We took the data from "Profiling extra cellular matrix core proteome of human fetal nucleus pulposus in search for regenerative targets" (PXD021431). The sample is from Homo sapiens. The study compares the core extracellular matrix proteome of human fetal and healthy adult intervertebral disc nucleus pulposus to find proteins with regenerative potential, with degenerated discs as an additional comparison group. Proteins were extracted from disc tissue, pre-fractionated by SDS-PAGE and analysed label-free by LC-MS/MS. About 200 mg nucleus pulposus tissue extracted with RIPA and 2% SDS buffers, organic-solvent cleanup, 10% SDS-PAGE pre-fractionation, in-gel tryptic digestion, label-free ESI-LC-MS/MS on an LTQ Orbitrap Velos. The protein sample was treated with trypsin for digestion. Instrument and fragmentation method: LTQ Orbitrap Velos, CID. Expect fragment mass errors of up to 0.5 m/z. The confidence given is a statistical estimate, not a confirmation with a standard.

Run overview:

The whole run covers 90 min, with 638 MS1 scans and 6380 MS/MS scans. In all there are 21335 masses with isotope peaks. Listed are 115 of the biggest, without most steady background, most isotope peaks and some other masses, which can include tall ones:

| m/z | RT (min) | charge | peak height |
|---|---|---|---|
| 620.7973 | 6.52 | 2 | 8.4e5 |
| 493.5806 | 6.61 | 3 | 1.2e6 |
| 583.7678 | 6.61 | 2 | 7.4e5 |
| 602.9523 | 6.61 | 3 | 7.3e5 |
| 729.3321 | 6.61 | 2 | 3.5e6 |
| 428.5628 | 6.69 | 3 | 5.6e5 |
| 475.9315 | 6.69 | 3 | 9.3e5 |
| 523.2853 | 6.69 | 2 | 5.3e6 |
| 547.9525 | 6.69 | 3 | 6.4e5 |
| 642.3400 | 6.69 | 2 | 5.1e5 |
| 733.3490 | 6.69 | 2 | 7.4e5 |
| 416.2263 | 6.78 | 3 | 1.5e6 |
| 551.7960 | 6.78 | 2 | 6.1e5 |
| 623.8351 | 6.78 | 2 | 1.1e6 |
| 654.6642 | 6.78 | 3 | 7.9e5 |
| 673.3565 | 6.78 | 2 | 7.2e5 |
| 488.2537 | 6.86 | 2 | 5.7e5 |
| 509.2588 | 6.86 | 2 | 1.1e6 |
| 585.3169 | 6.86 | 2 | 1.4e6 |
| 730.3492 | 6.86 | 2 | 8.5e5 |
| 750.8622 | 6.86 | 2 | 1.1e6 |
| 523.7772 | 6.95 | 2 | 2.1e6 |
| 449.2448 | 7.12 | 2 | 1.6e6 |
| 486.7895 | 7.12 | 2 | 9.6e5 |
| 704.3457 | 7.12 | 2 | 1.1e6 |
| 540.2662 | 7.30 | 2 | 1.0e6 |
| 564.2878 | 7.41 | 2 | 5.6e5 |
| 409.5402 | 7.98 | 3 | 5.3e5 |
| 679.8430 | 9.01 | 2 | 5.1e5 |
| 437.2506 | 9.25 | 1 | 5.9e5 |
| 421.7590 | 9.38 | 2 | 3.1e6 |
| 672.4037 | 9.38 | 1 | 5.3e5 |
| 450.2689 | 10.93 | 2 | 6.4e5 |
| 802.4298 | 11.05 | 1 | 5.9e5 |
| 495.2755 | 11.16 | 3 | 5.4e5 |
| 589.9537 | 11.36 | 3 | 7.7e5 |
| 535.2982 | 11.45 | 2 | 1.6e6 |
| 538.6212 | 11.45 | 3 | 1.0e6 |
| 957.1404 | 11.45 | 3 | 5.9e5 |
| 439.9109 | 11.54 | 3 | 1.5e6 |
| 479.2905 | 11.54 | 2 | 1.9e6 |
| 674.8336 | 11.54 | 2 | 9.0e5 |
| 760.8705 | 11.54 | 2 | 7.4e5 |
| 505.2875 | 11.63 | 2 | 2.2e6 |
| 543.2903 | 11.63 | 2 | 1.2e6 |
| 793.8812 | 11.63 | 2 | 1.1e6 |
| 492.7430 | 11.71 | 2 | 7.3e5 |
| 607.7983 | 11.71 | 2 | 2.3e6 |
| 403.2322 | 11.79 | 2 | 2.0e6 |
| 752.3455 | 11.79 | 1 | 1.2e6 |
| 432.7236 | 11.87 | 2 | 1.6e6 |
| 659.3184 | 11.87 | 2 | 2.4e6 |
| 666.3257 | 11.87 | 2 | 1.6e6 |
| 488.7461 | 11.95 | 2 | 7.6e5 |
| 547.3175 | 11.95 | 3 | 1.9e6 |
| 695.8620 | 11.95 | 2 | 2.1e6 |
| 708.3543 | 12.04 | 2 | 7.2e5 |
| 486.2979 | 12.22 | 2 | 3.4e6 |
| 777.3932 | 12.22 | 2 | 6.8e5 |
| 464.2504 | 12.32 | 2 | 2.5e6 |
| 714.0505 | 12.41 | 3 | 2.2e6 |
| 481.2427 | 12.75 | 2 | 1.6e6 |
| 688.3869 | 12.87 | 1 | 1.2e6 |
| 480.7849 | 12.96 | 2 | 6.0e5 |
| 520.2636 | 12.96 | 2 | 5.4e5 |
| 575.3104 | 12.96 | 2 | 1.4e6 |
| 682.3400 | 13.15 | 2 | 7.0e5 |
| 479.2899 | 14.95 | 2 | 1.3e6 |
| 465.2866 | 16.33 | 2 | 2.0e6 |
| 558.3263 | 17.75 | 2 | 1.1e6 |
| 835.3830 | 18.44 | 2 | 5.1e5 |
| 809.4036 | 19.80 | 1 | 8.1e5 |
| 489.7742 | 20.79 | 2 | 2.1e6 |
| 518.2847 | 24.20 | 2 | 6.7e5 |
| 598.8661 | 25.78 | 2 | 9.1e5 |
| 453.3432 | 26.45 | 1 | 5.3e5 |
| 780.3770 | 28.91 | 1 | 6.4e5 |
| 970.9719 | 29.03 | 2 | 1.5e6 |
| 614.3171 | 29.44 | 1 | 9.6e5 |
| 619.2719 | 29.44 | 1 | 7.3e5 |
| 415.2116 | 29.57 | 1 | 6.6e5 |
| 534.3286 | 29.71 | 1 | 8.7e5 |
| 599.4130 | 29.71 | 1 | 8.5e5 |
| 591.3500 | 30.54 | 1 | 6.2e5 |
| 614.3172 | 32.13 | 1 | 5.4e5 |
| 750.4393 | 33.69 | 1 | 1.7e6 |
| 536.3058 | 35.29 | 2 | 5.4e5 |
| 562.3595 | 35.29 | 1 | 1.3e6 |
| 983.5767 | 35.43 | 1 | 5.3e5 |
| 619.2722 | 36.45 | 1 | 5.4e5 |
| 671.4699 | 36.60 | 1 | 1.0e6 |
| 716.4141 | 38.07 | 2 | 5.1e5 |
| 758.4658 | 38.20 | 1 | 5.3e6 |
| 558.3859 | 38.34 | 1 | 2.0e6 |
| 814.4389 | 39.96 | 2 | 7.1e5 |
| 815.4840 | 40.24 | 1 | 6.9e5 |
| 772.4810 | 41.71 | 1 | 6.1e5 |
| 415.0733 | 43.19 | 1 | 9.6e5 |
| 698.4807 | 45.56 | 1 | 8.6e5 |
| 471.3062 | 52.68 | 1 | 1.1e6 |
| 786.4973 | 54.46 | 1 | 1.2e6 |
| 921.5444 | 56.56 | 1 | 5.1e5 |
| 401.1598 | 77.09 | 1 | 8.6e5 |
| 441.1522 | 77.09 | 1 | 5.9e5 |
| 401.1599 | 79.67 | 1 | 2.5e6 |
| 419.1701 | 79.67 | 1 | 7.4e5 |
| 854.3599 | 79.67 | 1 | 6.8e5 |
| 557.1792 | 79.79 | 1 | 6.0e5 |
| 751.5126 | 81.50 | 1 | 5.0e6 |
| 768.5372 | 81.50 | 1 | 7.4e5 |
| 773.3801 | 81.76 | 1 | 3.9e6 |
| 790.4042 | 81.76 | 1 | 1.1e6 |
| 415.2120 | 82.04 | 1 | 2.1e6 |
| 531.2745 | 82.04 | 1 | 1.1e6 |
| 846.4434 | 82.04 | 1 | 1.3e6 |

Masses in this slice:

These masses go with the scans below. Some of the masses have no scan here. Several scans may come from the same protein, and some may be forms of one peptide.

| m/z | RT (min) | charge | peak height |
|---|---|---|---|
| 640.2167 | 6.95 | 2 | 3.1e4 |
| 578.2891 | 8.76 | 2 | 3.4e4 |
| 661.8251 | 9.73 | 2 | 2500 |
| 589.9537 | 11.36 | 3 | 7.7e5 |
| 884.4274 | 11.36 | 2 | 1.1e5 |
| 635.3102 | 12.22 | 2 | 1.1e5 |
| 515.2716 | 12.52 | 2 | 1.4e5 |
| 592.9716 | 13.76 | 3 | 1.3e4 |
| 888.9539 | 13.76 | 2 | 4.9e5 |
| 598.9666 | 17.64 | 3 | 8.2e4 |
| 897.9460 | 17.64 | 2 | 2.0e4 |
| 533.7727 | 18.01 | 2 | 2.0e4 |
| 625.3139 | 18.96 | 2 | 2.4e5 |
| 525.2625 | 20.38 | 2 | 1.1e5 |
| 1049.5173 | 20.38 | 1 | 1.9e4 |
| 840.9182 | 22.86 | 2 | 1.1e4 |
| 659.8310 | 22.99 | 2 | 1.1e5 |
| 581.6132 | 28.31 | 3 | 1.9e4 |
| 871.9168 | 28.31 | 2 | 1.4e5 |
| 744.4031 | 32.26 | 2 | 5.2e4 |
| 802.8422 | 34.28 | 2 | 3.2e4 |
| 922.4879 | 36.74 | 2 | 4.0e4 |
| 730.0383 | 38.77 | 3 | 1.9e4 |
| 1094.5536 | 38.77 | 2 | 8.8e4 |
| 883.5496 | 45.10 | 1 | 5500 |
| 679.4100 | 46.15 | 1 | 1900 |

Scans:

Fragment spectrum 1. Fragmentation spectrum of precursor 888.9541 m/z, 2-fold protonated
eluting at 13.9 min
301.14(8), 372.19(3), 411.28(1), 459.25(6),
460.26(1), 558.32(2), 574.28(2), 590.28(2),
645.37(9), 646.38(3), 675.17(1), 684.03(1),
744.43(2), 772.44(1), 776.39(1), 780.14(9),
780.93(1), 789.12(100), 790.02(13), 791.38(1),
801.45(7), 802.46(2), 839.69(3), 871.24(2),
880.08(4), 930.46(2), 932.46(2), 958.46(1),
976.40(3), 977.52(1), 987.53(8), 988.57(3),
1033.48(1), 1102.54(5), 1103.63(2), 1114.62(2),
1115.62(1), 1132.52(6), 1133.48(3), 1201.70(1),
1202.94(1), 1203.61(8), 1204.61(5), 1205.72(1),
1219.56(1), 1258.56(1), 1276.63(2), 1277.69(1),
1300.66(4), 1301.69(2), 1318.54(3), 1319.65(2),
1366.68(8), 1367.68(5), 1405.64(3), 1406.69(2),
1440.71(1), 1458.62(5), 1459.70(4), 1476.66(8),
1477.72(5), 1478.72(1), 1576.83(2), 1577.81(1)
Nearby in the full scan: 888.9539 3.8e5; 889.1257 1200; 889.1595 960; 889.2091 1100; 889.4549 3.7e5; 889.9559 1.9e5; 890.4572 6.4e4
Assignment: VTPIYTDGEGVSVSAPGK [very strong, 99%]
Labelled peaks: 301.14 (y3), 372.19 (y4), 411.28 (b4), 459.25 (y5), 460.26 (y5 M+1), 558.32 (y6), 574.28 (b5), 645.37 (y7), 646.38 (y7 M+1), 744.43 (y8), 780.14 (y16-18^2+), 789.12 (y16^2+), 801.45 (y9), 802.46 (y9 M+1), 839.69 (y17^2+), 880.08 (precursor-18^2+), 958.46 (b9-18), 976.40 (b9), 977.52 (b9 M+1), 987.53 (y11), 988.57 (y11 M+1), 1033.48 (b10), 1102.54 (y12), 1103.63 (y12 M+1), 1132.52 (b11), 1133.48 (b11 M+1), 1203.61 (y13), 1204.61 (y13 M+1), 1219.56 (b12), 1300.66 (b13-18), 1301.69 (b13-18 M+1), 1318.54 (b13), 1319.65 (b13 M+1), 1366.68 (y14), 1367.68 (y14 M+1), 1405.64 (b14), 1406.69 (b14 M+1), 1458.62 (b15-18), 1476.66 (b15), 1477.72 (b15 M+1), 1576.83 (y16), 1577.81 (y16 M+1)

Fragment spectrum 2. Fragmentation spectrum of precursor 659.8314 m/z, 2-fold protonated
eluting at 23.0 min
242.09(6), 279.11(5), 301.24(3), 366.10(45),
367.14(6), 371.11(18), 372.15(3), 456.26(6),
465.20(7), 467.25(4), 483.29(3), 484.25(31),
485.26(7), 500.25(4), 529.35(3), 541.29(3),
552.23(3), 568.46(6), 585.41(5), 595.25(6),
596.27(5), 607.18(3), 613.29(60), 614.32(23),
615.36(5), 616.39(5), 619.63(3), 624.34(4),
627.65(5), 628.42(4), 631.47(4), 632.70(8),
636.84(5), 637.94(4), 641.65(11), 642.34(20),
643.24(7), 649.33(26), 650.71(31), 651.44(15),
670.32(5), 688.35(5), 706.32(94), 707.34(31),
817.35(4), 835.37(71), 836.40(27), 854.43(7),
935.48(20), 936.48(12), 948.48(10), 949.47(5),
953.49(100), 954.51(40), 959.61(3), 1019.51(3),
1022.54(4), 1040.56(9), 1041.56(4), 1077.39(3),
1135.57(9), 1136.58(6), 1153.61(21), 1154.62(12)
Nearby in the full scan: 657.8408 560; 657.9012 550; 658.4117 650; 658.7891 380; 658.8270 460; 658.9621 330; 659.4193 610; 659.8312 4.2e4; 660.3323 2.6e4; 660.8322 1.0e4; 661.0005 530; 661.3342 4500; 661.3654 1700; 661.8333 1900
Assignment: LQEIEGPSVSIM[Oxidation] [very strong, 99%]
Labelled peaks: 242.09 (b2), 279.11 (y2), 366.10 (y3), 367.14 (y3 M+1), 371.11 (b3), 372.15 (b3 M+1), 456.26 (a4), 465.20 (y4), 467.25 (b4-17), 484.25 (b4), 485.26 (b4 M+1), 552.23 (y5), 595.25 (b5-18), 613.29 (b5), 614.32 (b5 M+1), 642.34 (a6), 649.33 (y6), 650.71 (precursor-18^2+), 670.32 (b6), 688.35 (y7-18), 706.32 (y7), 707.34 (y7 M+1), 817.35 (y8-18), 835.37 (y8), 854.43 (b8), 935.48 (b9-18), 948.48 (y9), 949.47 (y9 M+1), 953.49 (b9), 954.51 (b9 M+1), 1022.54 (b10-18), 1040.56 (b10), 1041.56 (b10 M+1), 1077.39 (y10), 1135.57 (b11-18), 1153.61 (b11), 1154.62 (b11 M+1)

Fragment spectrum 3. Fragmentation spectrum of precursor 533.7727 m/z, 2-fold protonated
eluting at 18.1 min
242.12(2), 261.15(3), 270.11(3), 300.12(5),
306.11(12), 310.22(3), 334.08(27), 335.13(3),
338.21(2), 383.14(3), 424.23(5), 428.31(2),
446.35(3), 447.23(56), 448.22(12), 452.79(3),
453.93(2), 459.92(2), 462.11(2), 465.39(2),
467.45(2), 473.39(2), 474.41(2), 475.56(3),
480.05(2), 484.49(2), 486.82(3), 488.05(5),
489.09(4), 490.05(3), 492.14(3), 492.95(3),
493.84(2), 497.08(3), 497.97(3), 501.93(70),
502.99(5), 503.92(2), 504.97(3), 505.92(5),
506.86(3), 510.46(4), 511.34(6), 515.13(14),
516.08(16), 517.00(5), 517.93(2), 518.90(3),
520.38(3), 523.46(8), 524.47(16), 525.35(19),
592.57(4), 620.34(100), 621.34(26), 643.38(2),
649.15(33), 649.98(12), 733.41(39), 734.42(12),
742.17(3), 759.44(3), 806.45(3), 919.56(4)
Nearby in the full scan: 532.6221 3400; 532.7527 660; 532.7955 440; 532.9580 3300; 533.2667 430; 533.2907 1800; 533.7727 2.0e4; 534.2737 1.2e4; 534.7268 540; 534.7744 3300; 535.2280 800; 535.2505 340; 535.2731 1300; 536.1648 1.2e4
Assignment: M[Oxidation]WIPVYGGK [very strong, 99%]
Labelled peaks: 261.15 (y3), 306.11 (a2), 334.08 (b2), 424.23 (y4), 447.23 (b3), 448.22 (b3 M+1), 620.34 (y6), 621.34 (y6 M+1), 643.38 (b5), 733.41 (y7), 734.42 (y7 M+1), 806.45 (b6), 919.56 (y8)

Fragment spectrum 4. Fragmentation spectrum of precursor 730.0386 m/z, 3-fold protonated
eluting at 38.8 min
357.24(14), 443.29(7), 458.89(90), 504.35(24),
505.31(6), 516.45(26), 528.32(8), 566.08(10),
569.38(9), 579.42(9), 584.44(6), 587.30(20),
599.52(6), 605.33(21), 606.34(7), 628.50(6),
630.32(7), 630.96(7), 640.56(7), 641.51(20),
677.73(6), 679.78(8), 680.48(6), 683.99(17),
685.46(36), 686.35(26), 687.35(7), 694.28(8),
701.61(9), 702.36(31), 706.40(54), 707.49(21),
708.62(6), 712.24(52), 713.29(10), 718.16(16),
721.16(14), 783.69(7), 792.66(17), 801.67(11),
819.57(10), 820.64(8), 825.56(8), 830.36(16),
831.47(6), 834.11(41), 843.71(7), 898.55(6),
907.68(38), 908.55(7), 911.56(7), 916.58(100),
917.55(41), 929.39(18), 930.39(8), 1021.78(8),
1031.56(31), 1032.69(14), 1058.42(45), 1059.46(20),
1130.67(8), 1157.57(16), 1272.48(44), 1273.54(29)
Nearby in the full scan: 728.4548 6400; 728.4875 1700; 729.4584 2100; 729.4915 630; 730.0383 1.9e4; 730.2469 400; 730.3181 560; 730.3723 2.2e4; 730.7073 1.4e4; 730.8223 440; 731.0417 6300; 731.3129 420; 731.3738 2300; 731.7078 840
Assignment: ADGTEINEVEVDPITTFPLK [very strong, 99%]
Labelled peaks: 357.24 (y3), 458.89 (y8^2+), 504.35 (y4), 505.31 (y4 M+1), 516.45 (y9^2+), 566.08 (y10^2+), 579.42 (b11^2+), 587.30 (b6), 605.33 (y5), 606.34 (y5 M+1), 630.32 (y11^2+), 679.78 (y12^2+), 685.46 (b13^2+), 706.40 (y6), 707.49 (y6 M+1), 792.66 (b15^2+ or y14-18^2+), 801.67 (y14^2+), 819.57 (y7), 830.36 (b8), 831.47 (b8 M+1), 834.11 (b16-18^2+), 898.55 (y8-18), 907.68 (b17-18^2+), 916.58 (y8), 917.55 (y8 M+1), 929.39 (b9), 930.39 (b9 M+1), 1031.56 (y9), 1032.69 (y9 M+1), 1058.42 (b10), 1059.46 (b10 M+1), 1130.67 (y10), 1157.57 (b11), 1272.48 (b12), 1273.54 (b12 M+1)

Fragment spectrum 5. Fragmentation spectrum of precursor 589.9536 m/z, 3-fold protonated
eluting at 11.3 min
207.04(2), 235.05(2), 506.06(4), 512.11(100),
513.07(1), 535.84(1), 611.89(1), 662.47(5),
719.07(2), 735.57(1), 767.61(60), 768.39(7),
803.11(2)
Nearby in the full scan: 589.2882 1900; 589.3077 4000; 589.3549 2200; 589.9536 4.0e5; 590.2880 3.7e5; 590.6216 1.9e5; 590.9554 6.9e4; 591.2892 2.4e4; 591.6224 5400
Assignment: YAPLTEGLAGDEKEM[Oxidation]K [strong, 90%]
Labelled peaks: 207.04 (a2), 235.05 (b2), 506.06 (y14-18^3+), 512.11 (y14^3+), 767.61 (y14^2+)

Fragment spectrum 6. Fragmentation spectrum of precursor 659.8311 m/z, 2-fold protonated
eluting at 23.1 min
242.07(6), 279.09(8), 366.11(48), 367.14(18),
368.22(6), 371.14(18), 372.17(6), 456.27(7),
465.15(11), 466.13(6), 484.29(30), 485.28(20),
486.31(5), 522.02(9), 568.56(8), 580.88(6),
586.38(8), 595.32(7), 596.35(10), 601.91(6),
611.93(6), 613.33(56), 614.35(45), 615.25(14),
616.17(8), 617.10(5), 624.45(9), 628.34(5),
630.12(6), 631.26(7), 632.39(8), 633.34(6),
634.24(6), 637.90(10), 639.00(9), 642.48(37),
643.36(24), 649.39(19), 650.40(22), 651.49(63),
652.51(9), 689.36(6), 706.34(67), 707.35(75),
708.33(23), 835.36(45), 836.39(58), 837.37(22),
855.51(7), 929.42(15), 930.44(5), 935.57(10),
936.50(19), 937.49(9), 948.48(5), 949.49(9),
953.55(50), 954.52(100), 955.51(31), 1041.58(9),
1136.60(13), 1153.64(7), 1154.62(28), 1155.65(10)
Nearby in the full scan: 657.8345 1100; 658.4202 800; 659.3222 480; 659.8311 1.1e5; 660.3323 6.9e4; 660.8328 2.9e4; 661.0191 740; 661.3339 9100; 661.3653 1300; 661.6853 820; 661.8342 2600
The same precursor as scan 2 and at about the same time. The peaks in common include scan 2's b11, y2, y3, y4, y6, y7, y8 and y9.
Assignment: LQEIEGPSVSIM[Oxidation] [very strong, 99%]
Labelled peaks: 242.07 (b2), 279.09 (y2), 366.11 (y3), 371.14 (b3), 372.17 (b3 M+1), 456.27 (a4), 465.15 (y4), 484.29 (b4), 595.32 (b5-18), 596.35 (b5-17), 613.33 (b5), 631.26 (y6-18), 649.39 (y6), 706.34 (y7), 835.36 (y8), 836.39 (b8-18), 935.57 (b9-18), 936.50 (b9-17), 937.49 (b9-17 M+1), 948.48 (y9), 953.55 (b9), 1136.60 (b11-17), 1153.64 (b11)

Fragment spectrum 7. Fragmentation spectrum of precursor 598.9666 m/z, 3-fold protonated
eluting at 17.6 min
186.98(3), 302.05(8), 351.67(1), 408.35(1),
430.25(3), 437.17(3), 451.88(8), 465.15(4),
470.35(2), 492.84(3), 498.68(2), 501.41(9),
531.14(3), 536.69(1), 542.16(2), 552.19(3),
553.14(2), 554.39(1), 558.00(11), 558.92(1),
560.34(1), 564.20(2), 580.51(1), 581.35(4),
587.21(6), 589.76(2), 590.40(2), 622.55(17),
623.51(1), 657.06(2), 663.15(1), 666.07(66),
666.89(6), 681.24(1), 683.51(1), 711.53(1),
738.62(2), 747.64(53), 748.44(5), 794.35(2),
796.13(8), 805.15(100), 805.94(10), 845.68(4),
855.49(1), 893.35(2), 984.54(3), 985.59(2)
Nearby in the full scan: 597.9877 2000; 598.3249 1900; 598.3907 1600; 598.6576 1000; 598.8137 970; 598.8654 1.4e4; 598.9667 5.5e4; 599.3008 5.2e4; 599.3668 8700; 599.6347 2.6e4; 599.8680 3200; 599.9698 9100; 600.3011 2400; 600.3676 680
Assignment: DADYSELVSIGSKPSAR [very strong, 99%]
Labelled peaks: 186.98 (b2), 302.05 (b3), 430.25 (y4), 437.17 (a4), 451.88 (y9^2+), 465.15 (b4), 498.68 (y14^3+), 501.41 (y10^2+), 552.19 (b5), 558.00 (y11^2+), 622.55 (y12^2+), 666.07 (y13^2+), 747.64 (y14^2+), 796.13 (y15-18^2+), 805.15 (y15^2+), 893.35 (b8), 984.54 (y10-17), 985.59 (y10-17 M+1)

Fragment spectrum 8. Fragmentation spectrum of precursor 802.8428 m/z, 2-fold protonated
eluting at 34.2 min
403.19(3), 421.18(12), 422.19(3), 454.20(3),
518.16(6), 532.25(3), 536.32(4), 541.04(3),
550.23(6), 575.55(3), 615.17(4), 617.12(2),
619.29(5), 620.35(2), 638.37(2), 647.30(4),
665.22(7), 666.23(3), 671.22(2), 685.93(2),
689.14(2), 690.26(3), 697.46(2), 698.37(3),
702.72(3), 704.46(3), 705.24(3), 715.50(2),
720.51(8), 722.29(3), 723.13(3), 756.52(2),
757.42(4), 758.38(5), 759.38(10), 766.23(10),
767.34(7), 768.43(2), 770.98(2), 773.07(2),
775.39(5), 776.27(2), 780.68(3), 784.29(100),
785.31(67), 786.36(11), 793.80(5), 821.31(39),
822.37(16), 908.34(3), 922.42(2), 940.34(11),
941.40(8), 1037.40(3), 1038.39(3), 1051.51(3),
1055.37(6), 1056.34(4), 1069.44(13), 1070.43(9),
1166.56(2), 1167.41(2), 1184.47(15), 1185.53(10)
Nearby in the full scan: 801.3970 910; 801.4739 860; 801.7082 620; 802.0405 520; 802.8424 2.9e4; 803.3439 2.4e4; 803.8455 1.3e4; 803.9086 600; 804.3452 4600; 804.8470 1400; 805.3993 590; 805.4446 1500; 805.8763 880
Assignment: DFSSVEGVSM[Oxidation]EPGTF [very strong, 99%]
Labelled peaks: 403.19 (y4-18), 421.18 (y4), 422.19 (y4 M+1), 518.16 (b5-18), 532.25 (y5-18), 536.32 (b5), 550.23 (y5), 647.30 (b6-18), 665.22 (b6), 666.23 (b6 M+1), 722.29 (b7), 766.23 (y7-18), 784.29 (y7), 821.31 (b8), 822.37 (b8 M+1), 908.34 (b9), 922.42 (y9-18), 940.34 (y9), 941.40 (y9 M+1), 1037.40 (b10-18), 1051.51 (y10-18), 1055.37 (b10), 1056.34 (b10 M+1), 1069.44 (y10), 1070.43 (y10 M+1), 1184.47 (b11), 1185.53 (b11 M+1)

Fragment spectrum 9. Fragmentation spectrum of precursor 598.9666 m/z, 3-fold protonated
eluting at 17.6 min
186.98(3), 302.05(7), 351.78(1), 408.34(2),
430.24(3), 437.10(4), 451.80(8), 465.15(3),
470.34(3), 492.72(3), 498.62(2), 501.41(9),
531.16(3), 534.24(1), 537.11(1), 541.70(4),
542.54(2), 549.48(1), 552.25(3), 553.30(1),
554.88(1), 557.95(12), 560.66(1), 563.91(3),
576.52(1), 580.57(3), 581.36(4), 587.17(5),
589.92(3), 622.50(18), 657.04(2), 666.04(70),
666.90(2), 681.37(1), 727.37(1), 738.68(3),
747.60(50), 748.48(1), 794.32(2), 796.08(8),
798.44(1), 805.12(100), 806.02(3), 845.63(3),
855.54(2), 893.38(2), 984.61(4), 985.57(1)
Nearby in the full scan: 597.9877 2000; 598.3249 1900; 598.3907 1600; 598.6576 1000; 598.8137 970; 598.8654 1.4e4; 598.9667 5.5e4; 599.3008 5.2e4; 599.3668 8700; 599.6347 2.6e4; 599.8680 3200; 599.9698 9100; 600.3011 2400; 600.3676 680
Same precursor as scan 7 and at about the same time. Shared peaks include that scan's y4, y9^2+, y10^2+, y11^2+, y12^2+, y13^2+, y14^2+ and y15^2+.
Assignment: DADYSELVSIGSKPSAR [very strong, 99%]
Labelled peaks: 186.98 (b2), 302.05 (b3), 430.24 (y4), 437.10 (a4), 451.80 (y9^2+), 465.15 (b4), 501.41 (y10^2+), 552.25 (b5), 553.30 (b5 M+1), 557.95 (y11^2+), 622.50 (y12^2+), 666.04 (y13^2+), 747.60 (y14^2+), 805.12 (y15^2+), 893.38 (b8)

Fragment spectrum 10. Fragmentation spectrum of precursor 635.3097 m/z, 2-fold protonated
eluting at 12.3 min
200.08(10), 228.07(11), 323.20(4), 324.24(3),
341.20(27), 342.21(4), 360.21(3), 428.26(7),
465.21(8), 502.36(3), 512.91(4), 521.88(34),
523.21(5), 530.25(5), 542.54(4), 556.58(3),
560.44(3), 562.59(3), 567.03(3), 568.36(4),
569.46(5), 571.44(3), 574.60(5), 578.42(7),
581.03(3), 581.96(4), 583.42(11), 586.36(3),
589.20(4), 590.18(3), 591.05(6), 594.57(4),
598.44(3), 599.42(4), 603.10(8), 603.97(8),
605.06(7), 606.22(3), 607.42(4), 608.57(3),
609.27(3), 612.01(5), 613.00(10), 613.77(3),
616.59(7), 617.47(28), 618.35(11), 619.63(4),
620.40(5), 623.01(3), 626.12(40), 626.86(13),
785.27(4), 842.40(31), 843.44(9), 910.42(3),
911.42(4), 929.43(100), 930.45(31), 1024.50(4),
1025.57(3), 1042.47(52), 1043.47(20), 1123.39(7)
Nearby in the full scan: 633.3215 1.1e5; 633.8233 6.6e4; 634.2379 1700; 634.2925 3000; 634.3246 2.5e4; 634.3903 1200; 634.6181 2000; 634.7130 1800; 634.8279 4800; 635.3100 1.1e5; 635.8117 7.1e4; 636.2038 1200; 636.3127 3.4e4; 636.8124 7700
Assignment: NLLSGM[Oxidation]DYNVK [very strong, 99%]
Labelled peaks: 200.08 (a2), 228.07 (b2), 323.20 (b3-18), 341.20 (b3), 360.21 (y3), 428.26 (b4), 465.21 (y8^2+), 521.88 (y9^2+), 523.21 (y4), 578.42 (y10^2+), 626.12 (precursor-18^2+), 785.27 (y6), 842.40 (y7), 843.44 (y7 M+1), 910.42 (b8), 911.42 (y8-18), 929.43 (y8), 930.45 (y8 M+1), 1042.47 (y9), 1043.47 (y9 M+1)

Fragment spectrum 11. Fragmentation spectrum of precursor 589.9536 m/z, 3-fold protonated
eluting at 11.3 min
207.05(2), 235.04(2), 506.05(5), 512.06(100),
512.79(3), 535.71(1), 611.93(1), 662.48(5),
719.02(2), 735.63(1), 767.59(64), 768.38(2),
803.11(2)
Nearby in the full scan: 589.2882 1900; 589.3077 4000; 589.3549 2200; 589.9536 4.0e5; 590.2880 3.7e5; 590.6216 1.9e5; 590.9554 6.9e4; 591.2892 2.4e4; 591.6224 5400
The same precursor as scan 5 and at about the same time. Recurring here: scan 5's b2, y14^2+ and y14^3+.
Assignment: YAPLTEGLAGDEKEM[Oxidation]K [strong, 90%]
Labelled peaks: 207.05 (a2), 235.04 (b2), 512.06 (y14^3+), 719.02 (y13^2+), 767.59 (y14^2+)

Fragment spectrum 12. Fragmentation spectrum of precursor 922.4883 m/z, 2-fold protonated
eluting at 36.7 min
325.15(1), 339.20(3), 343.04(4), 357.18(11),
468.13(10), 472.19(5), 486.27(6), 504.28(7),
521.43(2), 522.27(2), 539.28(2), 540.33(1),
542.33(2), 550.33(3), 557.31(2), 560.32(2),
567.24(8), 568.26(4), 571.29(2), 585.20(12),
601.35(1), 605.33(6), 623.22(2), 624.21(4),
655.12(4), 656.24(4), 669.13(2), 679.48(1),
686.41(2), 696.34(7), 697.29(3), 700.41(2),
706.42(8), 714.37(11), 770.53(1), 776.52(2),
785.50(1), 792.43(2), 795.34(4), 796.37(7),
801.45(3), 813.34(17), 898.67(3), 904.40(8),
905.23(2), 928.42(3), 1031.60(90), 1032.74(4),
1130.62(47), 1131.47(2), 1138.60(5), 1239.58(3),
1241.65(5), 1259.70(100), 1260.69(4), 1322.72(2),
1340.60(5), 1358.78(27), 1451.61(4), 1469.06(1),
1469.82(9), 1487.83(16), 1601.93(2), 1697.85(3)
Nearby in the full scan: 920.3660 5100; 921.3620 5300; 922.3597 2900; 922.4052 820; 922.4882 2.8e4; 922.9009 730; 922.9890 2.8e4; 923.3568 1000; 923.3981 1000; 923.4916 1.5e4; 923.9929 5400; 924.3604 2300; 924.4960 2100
Compared with scan 4, the neutral mass is about 344.13 Da lighter. The peaks in common include that scan's y4, y5, y6, y9 and y10. Shifted by that mass: scan 4's b9 to 585.20 (b5 here), b10 to 714.37 (b6 here), b11 to 813.34 (b7 here), b12 to 928.42 (b8 here).
Assignment: EINEVEVDPITTFPLK [very strong, 99%]
Labelled peaks: 357.18 (b3 or y3), 468.13 (b4-18), 504.28 (y4), 557.31 (a5), 567.24 (b5-18), 585.20 (b5), 605.33 (y5), 696.34 (b6-18), 706.42 (y6), 714.37 (b6), 795.34 (b7-18), 796.37 (b7-17), 813.34 (b7), 898.67 (y8-18), 928.42 (b8), 1031.60 (y9), 1032.74 (y9 M+1), 1130.62 (y10), 1131.47 (y10 M+1), 1138.60 (b10), 1239.58 (b11), 1241.65 (y11-18), 1259.70 (y11), 1260.69 (y11 M+1), 1322.72 (b12-18), 1340.60 (b12), 1358.78 (y12), 1469.82 (y13-18 or b13-18), 1487.83 (y13), 1601.93 (y14), 1697.85 (b15)

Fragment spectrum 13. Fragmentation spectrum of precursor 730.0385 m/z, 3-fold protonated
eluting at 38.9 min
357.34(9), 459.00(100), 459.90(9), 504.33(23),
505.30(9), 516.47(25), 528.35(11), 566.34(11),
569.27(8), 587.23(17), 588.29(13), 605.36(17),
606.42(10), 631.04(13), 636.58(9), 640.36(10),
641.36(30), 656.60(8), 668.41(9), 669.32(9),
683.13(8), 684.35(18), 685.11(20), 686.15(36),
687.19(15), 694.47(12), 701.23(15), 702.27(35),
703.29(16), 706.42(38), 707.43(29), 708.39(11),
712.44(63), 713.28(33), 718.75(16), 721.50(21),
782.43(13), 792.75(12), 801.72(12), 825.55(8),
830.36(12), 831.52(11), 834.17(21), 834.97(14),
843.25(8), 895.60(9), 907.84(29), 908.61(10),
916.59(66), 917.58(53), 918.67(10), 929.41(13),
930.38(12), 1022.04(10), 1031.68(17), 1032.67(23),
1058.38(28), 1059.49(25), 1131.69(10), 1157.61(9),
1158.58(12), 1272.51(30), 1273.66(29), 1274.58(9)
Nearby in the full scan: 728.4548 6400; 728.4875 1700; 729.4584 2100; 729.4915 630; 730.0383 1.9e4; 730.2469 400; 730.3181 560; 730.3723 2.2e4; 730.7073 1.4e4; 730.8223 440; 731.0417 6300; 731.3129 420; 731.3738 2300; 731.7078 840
Same precursor as scan 4 and at about the same time. The peaks in common include scan 4's y4, y5, y6, y8, y8^2+, y9, y9^2+ and y14^2+.
Assignment: ADGTEINEVEVDPITTFPLK [very strong, 99%]
Labelled peaks: 357.34 (y3), 459.00 (y8^2+), 504.33 (y4), 505.30 (y4 M+1), 516.47 (y9^2+), 569.27 (b6-18), 587.23 (b6), 605.36 (y5), 701.23 (b7), 706.42 (y6), 801.72 (y14^2+), 830.36 (b8), 916.59 (y8), 929.41 (b9), 1031.68 (y9), 1058.38 (b10), 1157.61 (b11), 1272.51 (b12), 1273.66 (b12 M+1)

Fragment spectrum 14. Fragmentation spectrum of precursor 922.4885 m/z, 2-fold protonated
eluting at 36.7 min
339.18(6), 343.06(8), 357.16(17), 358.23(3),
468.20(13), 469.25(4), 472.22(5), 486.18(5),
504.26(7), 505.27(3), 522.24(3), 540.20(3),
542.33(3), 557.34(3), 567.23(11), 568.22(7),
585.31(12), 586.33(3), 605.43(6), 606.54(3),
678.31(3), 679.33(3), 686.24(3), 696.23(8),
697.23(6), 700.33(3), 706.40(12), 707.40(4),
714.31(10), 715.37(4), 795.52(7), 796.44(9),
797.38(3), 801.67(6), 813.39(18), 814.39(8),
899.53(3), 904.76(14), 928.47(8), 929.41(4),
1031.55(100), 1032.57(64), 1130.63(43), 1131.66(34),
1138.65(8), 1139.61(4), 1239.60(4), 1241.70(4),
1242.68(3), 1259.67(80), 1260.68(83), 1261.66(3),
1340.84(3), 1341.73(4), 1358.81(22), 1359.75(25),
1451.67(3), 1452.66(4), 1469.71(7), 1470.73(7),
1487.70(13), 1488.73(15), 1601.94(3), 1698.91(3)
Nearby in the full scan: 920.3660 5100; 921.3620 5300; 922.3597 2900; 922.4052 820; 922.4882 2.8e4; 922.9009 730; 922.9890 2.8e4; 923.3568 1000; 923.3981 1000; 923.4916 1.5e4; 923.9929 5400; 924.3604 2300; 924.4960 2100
Same precursor as scan 12 and at about the same time. The peaks in common include scan 12's y4, y5, y6, y9, y10, y11, y12 and y14.
Assignment: EINEVEVDPITTFPLK [very strong, 99%]
Labelled peaks: 357.16 (b3 or y3), 468.20 (b4-18), 486.18 (b4), 504.26 (y4), 567.23 (b5-18), 585.31 (b5), 586.33 (b5 M+1), 605.43 (y5), 606.54 (y5 M+1), 686.24 (a6), 696.23 (b6-18), 706.40 (y6), 707.40 (y6 M+1), 714.31 (b6), 715.37 (b6 M+1), 795.52 (b7-18), 796.44 (b7-17), 797.38 (b7-17 M+1), 813.39 (b7), 814.39 (b7 M+1), 899.53 (y8-17), 928.47 (b8), 929.41 (b8 M+1), 1031.55 (y9), 1032.57 (y9 M+1), 1130.63 (y10), 1131.66 (y10 M+1), 1138.65 (b10), 1139.61 (b10 M+1), 1239.60 (b11), 1241.70 (y11-18), 1259.67 (y11), 1341.73 (y12-17), 1358.81 (y12), 1487.70 (b13 or y13), 1601.94 (y14)

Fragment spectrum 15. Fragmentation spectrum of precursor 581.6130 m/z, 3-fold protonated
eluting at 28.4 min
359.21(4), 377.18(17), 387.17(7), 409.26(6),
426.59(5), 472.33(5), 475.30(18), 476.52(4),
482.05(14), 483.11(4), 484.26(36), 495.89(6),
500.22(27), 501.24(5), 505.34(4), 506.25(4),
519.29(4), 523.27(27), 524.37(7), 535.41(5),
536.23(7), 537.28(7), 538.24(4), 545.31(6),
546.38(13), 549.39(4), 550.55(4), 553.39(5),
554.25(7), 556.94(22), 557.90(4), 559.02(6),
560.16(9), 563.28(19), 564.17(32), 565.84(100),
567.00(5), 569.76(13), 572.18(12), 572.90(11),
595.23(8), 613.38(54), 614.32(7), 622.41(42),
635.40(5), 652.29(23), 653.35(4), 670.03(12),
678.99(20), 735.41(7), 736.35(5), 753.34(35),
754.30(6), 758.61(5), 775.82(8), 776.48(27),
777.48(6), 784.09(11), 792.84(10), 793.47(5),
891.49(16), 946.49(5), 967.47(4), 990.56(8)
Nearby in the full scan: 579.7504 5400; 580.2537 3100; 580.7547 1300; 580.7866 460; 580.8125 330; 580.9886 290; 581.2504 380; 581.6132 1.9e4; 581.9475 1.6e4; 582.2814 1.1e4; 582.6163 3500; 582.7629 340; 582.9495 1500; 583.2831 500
Assignment: ASDLLLYDVTENSM[Oxidation]R [very strong, 99%]
Labelled peaks: 377.18 (y6^2+), 387.17 (b4), 409.26 (y3), 475.30 (y8-18^2+), 484.26 (y8^2+), 500.22 (b5), 501.24 (b5 M+1), 523.27 (y4), 524.37 (y4 M+1), 546.38 (b10^2+), 556.94 (y9-18^2+), 565.84 (y9^2+), 613.38 (b6), 614.32 (b6 M+1), 622.41 (y10^2+), 652.29 (y5), 653.35 (y5 M+1), 670.03 (y11-18^2+), 678.99 (y11^2+), 753.34 (y6), 754.30 (y6 M+1), 775.82 (b14-18^2+), 776.48 (b7), 777.48 (b7 M+1), 784.09 (y13-18^2+), 792.84 (y13^2+), 891.49 (b8), 967.47 (y8), 990.56 (b9)

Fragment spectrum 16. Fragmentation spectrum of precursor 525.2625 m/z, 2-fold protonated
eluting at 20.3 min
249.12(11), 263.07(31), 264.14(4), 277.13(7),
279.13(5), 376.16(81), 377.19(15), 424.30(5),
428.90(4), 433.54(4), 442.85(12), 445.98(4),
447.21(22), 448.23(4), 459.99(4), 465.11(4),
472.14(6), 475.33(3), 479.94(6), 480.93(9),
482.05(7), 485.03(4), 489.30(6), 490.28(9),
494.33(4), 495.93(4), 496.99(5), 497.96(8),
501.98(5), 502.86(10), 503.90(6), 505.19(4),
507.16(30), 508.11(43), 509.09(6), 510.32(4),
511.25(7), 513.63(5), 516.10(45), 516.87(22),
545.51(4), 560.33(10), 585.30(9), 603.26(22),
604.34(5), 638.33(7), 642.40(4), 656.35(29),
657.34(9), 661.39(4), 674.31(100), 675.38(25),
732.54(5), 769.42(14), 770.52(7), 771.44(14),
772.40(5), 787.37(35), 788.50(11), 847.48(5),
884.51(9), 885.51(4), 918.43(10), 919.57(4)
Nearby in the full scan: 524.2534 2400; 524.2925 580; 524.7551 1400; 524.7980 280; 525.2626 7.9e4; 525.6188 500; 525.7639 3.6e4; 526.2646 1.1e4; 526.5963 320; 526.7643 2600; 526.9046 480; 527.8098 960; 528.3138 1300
Assignment: GTETTLALPM[Oxidation] [strong, 95%]
Labelled peaks: 263.07 (y2), 376.16 (y3), 377.19 (y3 M+1), 447.21 (y4), 448.23 (y4 M+1), 472.14 (b5-18), 490.28 (b5), 516.10 (precursor-18^2+), 560.33 (y5), 585.30 (b6-18), 603.26 (b6), 604.34 (b6 M+1), 656.35 (b7-18), 657.34 (b7-18 M+1), 661.39 (y6), 674.31 (b7), 675.38 (b7 M+1), 769.42 (b8-18), 770.52 (b8-18 M+1), 787.37 (b8), 788.50 (b8 M+1), 884.51 (b9), 885.51 (b9 M+1)

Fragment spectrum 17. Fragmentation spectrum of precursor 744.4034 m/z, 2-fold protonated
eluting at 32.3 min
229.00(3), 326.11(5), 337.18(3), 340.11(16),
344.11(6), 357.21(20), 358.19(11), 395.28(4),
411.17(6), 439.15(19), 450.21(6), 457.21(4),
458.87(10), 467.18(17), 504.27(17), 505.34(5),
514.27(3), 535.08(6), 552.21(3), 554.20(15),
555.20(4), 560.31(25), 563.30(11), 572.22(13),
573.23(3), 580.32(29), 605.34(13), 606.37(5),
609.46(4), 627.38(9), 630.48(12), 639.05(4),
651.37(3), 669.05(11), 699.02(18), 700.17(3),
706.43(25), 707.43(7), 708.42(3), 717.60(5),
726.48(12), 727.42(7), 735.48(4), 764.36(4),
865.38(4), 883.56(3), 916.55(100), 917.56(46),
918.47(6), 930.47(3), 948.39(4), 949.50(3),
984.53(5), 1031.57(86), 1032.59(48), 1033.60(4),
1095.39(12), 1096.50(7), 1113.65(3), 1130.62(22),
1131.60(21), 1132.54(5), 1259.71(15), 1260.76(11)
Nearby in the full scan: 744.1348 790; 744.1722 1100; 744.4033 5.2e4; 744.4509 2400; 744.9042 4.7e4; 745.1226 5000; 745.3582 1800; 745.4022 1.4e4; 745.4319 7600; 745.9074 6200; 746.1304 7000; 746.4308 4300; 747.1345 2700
Against scan 12, the neutral mass is about 356.17 Da lighter. Shared peaks include scan 12's y4, y5, y6, y9, y10 and y11. Moved by the same mass: scan 12's b5 to 229.00 (b2 here), b6 to 358.19 (b3 here), b7 to 457.21 (b4 here), b8 to 572.22 (b5 here), b11 to 883.56 (b8 here).
Assignment: EVEVDPITTFPLK [very strong, 99%]
Labelled peaks: 229.00 (b2), 340.11 (b3-18), 357.21 (y3), 358.19 (b3), 439.15 (b4-18), 457.21 (b4), 458.87 (y8^2+), 504.27 (y4), 505.34 (y4 M+1), 554.20 (b5-18), 572.22 (b5), 573.23 (b5 M+1), 605.34 (y5), 606.37 (y5 M+1), 630.48 (y11^2+), 651.37 (b6-18), 706.43 (y6), 707.43 (y6 M+1), 735.48 (precursor-18^2+), 764.36 (b7-18), 865.38 (b8-18), 883.56 (b8), 916.55 (y8), 917.56 (y8 M+1), 984.53 (b9), 1031.57 (y9), 1032.59 (y9 M+1), 1130.62 (y10), 1259.71 (y11), 1260.76 (y11 M+1)

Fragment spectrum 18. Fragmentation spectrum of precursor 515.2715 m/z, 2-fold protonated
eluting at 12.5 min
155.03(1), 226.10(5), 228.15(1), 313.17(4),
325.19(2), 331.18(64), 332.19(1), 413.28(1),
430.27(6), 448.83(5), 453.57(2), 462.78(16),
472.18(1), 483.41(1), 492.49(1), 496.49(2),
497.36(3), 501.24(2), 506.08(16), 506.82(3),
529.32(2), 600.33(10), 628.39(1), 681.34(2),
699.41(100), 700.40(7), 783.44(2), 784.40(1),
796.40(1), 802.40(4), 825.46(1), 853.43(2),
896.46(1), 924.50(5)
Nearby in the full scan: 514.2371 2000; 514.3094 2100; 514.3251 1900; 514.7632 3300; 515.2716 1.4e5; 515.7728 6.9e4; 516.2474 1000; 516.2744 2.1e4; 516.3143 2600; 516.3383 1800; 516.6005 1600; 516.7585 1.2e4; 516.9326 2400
Assignment: VKWDAVPGAS [very strong, 99%]
Labelled peaks: 313.17 (y4-18), 331.18 (y4), 430.27 (y5), 462.78 (b9^2+), 506.08 (precursor-18^2+), 529.32 (b4), 600.33 (b5), 699.41 (b6), 700.40 (b6 M+1), 796.40 (b7), 802.40 (y8), 853.43 (b8), 924.50 (b9)

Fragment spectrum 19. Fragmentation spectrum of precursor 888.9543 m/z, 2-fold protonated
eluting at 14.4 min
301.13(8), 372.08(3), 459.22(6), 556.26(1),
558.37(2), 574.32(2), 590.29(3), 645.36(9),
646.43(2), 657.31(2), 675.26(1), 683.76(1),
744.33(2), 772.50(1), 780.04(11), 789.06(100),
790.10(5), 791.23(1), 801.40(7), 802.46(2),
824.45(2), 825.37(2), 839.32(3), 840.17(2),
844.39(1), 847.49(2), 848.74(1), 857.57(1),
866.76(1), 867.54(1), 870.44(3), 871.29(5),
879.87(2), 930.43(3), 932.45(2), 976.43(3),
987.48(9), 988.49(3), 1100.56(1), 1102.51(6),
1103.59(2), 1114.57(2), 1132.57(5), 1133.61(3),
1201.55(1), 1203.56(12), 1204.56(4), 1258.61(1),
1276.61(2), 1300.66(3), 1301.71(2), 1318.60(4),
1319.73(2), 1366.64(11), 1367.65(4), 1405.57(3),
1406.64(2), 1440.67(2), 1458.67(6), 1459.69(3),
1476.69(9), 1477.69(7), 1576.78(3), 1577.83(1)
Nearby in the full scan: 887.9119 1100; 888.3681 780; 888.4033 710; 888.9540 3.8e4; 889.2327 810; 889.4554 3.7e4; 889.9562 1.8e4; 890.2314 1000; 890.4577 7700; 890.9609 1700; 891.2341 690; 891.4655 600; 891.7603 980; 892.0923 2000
Same precursor as scan 1 and at about the same time. Recurring here: scan 1's y9, y11, y12, y13, y14, y16, y16^2+ and y17^2+.
Assignment: VTPIYTDGEGVSVSAPGK [very strong, 99%]
Labelled peaks: 301.13 (y3), 372.08 (y4), 459.22 (y5), 574.32 (b5), 645.36 (y7), 646.43 (y7 M+1), 744.33 (y8), 780.04 (y16-18^2+), 789.06 (y16^2+), 801.40 (y9), 802.46 (y9 M+1), 839.32 (y17^2+), 879.87 (precursor-18^2+), 930.43 (y10), 976.43 (b9), 987.48 (y11), 988.49 (y11 M+1), 1102.51 (y12), 1103.59 (y12 M+1), 1132.57 (b11), 1133.61 (b11 M+1), 1201.55 (b12-18), 1203.56 (y13), 1204.56 (y13 M+1), 1300.66 (b13-18), 1301.71 (b13-18 M+1), 1318.60 (b13), 1319.73 (b13 M+1), 1366.64 (y14), 1367.65 (y14 M+1), 1405.57 (b14), 1406.64 (b14 M+1), 1458.67 (b15-18), 1476.69 (b15), 1477.69 (b15 M+1), 1576.78 (y16), 1577.83 (y16 M+1)

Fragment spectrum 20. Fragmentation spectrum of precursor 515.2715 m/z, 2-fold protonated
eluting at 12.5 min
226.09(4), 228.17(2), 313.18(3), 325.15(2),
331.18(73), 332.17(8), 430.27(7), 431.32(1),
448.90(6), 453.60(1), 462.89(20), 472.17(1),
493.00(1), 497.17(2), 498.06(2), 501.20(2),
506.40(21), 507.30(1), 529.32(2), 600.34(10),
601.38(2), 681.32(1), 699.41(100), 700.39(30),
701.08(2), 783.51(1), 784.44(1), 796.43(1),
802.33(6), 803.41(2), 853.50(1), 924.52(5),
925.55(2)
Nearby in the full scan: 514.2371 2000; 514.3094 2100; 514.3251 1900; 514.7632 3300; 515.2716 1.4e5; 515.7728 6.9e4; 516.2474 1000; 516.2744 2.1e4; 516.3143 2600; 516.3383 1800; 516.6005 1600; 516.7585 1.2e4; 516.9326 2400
Same precursor as scan 18 and at about the same time. The peaks in common include scan 18's b6, b7, b8, b9, b9^2+, y4, y5 and y8.
Assignment: VKWDAVPGAS [very strong, 99%]
Labelled peaks: 313.18 (y4-18), 331.18 (y4), 430.27 (y5), 431.32 (y5 M+1), 462.89 (b9^2+), 506.40 (precursor-18^2+), 529.32 (b4), 600.34 (b5), 601.38 (b5 M+1), 699.41 (b6), 700.39 (b6 M+1), 796.43 (b7), 802.33 (y8), 803.41 (y8 M+1), 853.50 (b8), 924.52 (b9), 925.55 (b9 M+1)

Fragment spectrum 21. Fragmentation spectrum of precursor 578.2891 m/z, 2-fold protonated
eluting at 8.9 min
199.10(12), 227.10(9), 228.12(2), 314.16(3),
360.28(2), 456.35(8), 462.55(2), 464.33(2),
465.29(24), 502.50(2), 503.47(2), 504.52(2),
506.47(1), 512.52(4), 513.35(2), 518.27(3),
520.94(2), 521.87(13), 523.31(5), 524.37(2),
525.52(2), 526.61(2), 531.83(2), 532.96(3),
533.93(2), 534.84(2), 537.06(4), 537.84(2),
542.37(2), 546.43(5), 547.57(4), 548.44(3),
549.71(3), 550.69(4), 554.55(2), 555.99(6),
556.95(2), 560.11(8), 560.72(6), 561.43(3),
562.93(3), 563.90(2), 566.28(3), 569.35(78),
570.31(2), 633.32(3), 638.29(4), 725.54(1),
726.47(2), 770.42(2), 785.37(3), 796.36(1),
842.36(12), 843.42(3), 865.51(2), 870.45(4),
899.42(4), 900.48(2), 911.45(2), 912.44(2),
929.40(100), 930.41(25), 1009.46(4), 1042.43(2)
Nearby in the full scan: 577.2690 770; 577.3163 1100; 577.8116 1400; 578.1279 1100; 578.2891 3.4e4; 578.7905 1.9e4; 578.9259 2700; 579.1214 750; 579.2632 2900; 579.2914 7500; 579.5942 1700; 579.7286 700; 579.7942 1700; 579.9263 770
Against scan 10, the neutral mass is about 114.04 Da lighter. Shared peaks include scan 10's y4, y6, y7, y8, y8^2+ and y9^2+. Moved by the same mass: scan 10's b3 to 227.10 (b2 here), b4 to 314.16 (b3 here), b8 to 796.36 (b7 here).
Assignment: LLSGM[Oxidation]DYNVK [very strong, 99%]
Labelled peaks: 199.10 (a2), 227.10 (b2), 314.16 (b3), 456.35 (y8-18^2+), 465.29 (y8^2+), 518.27 (b5), 521.87 (y9^2+), 523.31 (y4), 524.37 (y4 M+1), 569.35 (precursor-18^2+), 633.32 (b6), 638.29 (y5), 785.37 (y6), 796.36 (b7), 842.36 (y7), 843.42 (y7 M+1), 911.45 (y8-18), 929.40 (y8), 930.41 (y8 M+1), 1009.46 (b9)

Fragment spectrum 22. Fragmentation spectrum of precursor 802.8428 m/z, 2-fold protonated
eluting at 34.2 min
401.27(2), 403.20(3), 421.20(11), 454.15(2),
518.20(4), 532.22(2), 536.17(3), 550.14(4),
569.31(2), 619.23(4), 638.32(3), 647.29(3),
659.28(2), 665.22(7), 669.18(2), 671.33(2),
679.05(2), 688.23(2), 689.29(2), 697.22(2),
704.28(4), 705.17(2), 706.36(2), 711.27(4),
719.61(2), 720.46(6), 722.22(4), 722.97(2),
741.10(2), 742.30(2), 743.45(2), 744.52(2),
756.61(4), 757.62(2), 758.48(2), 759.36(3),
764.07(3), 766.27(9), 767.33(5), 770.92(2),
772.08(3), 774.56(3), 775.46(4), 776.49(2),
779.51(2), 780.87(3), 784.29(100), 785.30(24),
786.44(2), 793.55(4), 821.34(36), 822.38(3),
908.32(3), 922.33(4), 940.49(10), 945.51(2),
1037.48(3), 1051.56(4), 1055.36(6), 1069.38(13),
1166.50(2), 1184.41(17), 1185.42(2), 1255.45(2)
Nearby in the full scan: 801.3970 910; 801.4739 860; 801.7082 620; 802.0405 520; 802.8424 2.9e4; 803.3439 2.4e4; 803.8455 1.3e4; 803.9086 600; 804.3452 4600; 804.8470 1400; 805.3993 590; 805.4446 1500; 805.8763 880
The same precursor as scan 8 and at about the same time. Recurring here: scan 8's b9, b10, b11, y4, y5, y7, y9 and y10.
Assignment: DFSSVEGVSM[Oxidation]EPGTF [very strong, 99%]
Labelled peaks: 403.20 (y4-18), 421.20 (y4), 518.20 (b5-18), 532.22 (y5-18), 536.17 (b5), 550.14 (y5), 647.29 (b6-18), 665.22 (b6), 697.22 (y6), 704.28 (b7-18), 705.17 (b7-18 M+1), 722.22 (b7), 766.27 (y7-18), 767.33 (y7-18 M+1), 784.29 (y7), 785.30 (y7 M+1), 821.34 (b8), 822.38 (b8 M+1), 908.32 (b9), 922.33 (y9-18), 940.49 (y9), 1037.48 (b10-18), 1055.36 (b10), 1069.38 (y10), 1166.50 (b11-18), 1184.41 (b11), 1185.42 (b11 M+1)

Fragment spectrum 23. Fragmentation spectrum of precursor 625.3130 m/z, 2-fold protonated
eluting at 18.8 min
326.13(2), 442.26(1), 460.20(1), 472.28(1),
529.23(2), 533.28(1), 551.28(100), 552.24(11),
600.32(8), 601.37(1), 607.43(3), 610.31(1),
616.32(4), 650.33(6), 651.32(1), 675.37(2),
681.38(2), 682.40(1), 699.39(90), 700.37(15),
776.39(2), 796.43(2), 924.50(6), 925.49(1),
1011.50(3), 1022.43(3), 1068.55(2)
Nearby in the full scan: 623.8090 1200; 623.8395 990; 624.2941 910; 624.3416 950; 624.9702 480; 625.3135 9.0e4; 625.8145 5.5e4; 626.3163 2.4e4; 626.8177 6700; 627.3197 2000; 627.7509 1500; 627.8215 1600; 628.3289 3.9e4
Against scan 18, the neutral mass is about 220.08 Da heavier. Recurring here: scan 18's b4, b5, b6, b7 and b9. Shifted by that mass: scan 18's y4 to 551.28 (y6 here), y5 to 650.33 (y7 here), y8 to 1022.43 (y10 here).
Assignment: VKWDAVPGASGY [very strong, 99%]
Labelled peaks: 326.13 (y3), 529.23 (b4), 533.28 (y6-18), 551.28 (y6), 552.24 (y6 M+1), 600.32 (b5), 601.37 (b5 M+1), 616.32 (precursor-18^2+), 650.33 (y7), 651.32 (y7 M+1), 681.38 (b6-18), 699.39 (b6), 700.37 (b6 M+1), 796.43 (b7), 924.50 (b9), 925.49 (b9 M+1), 1011.50 (b10), 1022.43 (y10), 1068.55 (b11)

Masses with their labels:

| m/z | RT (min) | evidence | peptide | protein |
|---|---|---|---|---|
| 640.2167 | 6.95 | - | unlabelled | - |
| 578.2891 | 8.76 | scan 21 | LLSGM[Oxidation]DYNVK | COL14A1 |
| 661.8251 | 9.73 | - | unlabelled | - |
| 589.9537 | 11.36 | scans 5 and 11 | YAPLTEGLAGDEKEM[Oxidation]K | COL14A1 |
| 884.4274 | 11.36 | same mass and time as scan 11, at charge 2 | YAPLTEGLAGDEKEM[Oxidation]K | COL14A1 |
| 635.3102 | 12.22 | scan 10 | NLLSGM[Oxidation]DYNVK | COL14A1 |
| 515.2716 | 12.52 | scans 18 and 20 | VKWDAVPGAS | COL14A1 |
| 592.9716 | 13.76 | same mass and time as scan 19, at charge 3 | VTPIYTDGEGVSVSAPGK | COL14A1 |
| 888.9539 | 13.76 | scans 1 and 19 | VTPIYTDGEGVSVSAPGK | COL14A1 |
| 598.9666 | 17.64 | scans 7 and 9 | DADYSELVSIGSKPSAR | COL14A1 |
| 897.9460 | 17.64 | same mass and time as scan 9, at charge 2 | DADYSELVSIGSKPSAR | COL14A1 |
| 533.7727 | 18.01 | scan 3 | M[Oxidation]WIPVYGGK | COL14A1 |
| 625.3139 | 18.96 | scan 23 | VKWDAVPGASGY | COL14A1 |
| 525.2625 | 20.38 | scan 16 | GTETTLALPM[Oxidation] | COL14A1 |
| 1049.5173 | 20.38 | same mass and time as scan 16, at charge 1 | GTETTLALPM[Oxidation] | COL14A1 |
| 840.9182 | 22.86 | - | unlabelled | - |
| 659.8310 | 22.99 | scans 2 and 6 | LQEIEGPSVSIM[Oxidation] | COL14A1 |
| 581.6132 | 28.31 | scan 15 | ASDLLLYDVTENSM[Oxidation]R | COL14A1 |
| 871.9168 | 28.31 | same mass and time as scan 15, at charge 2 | ASDLLLYDVTENSM[Oxidation]R | COL14A1 |
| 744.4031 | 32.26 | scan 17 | EVEVDPITTFPLK | COL14A1 |
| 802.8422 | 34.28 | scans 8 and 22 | DFSSVEGVSM[Oxidation]EPGTF | COL14A1 |
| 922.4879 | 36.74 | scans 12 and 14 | EINEVEVDPITTFPLK | COL14A1 |
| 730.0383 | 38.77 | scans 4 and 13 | ADGTEINEVEVDPITTFPLK | COL14A1 |
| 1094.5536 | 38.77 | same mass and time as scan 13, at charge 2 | ADGTEINEVEVDPITTFPLK | COL14A1 |
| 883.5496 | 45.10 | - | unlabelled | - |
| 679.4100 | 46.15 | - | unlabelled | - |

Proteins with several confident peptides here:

- Scans 1, 2, 3, 4, 5, 6, 7, 8, 9, 10, 11, 12, 13, 14, 15, 16, 17, 18, 19, 20, 21, 22 and 23: 15 peptides of Collagen alpha-1(XIV) chain (COL14A1, Q05707). These scans cover residues 436-472, 476-491, 572-591, 657-665, 808-825, 888-898, 991-1002, 1171-1187 and 1242-1256 of its 1796 residues.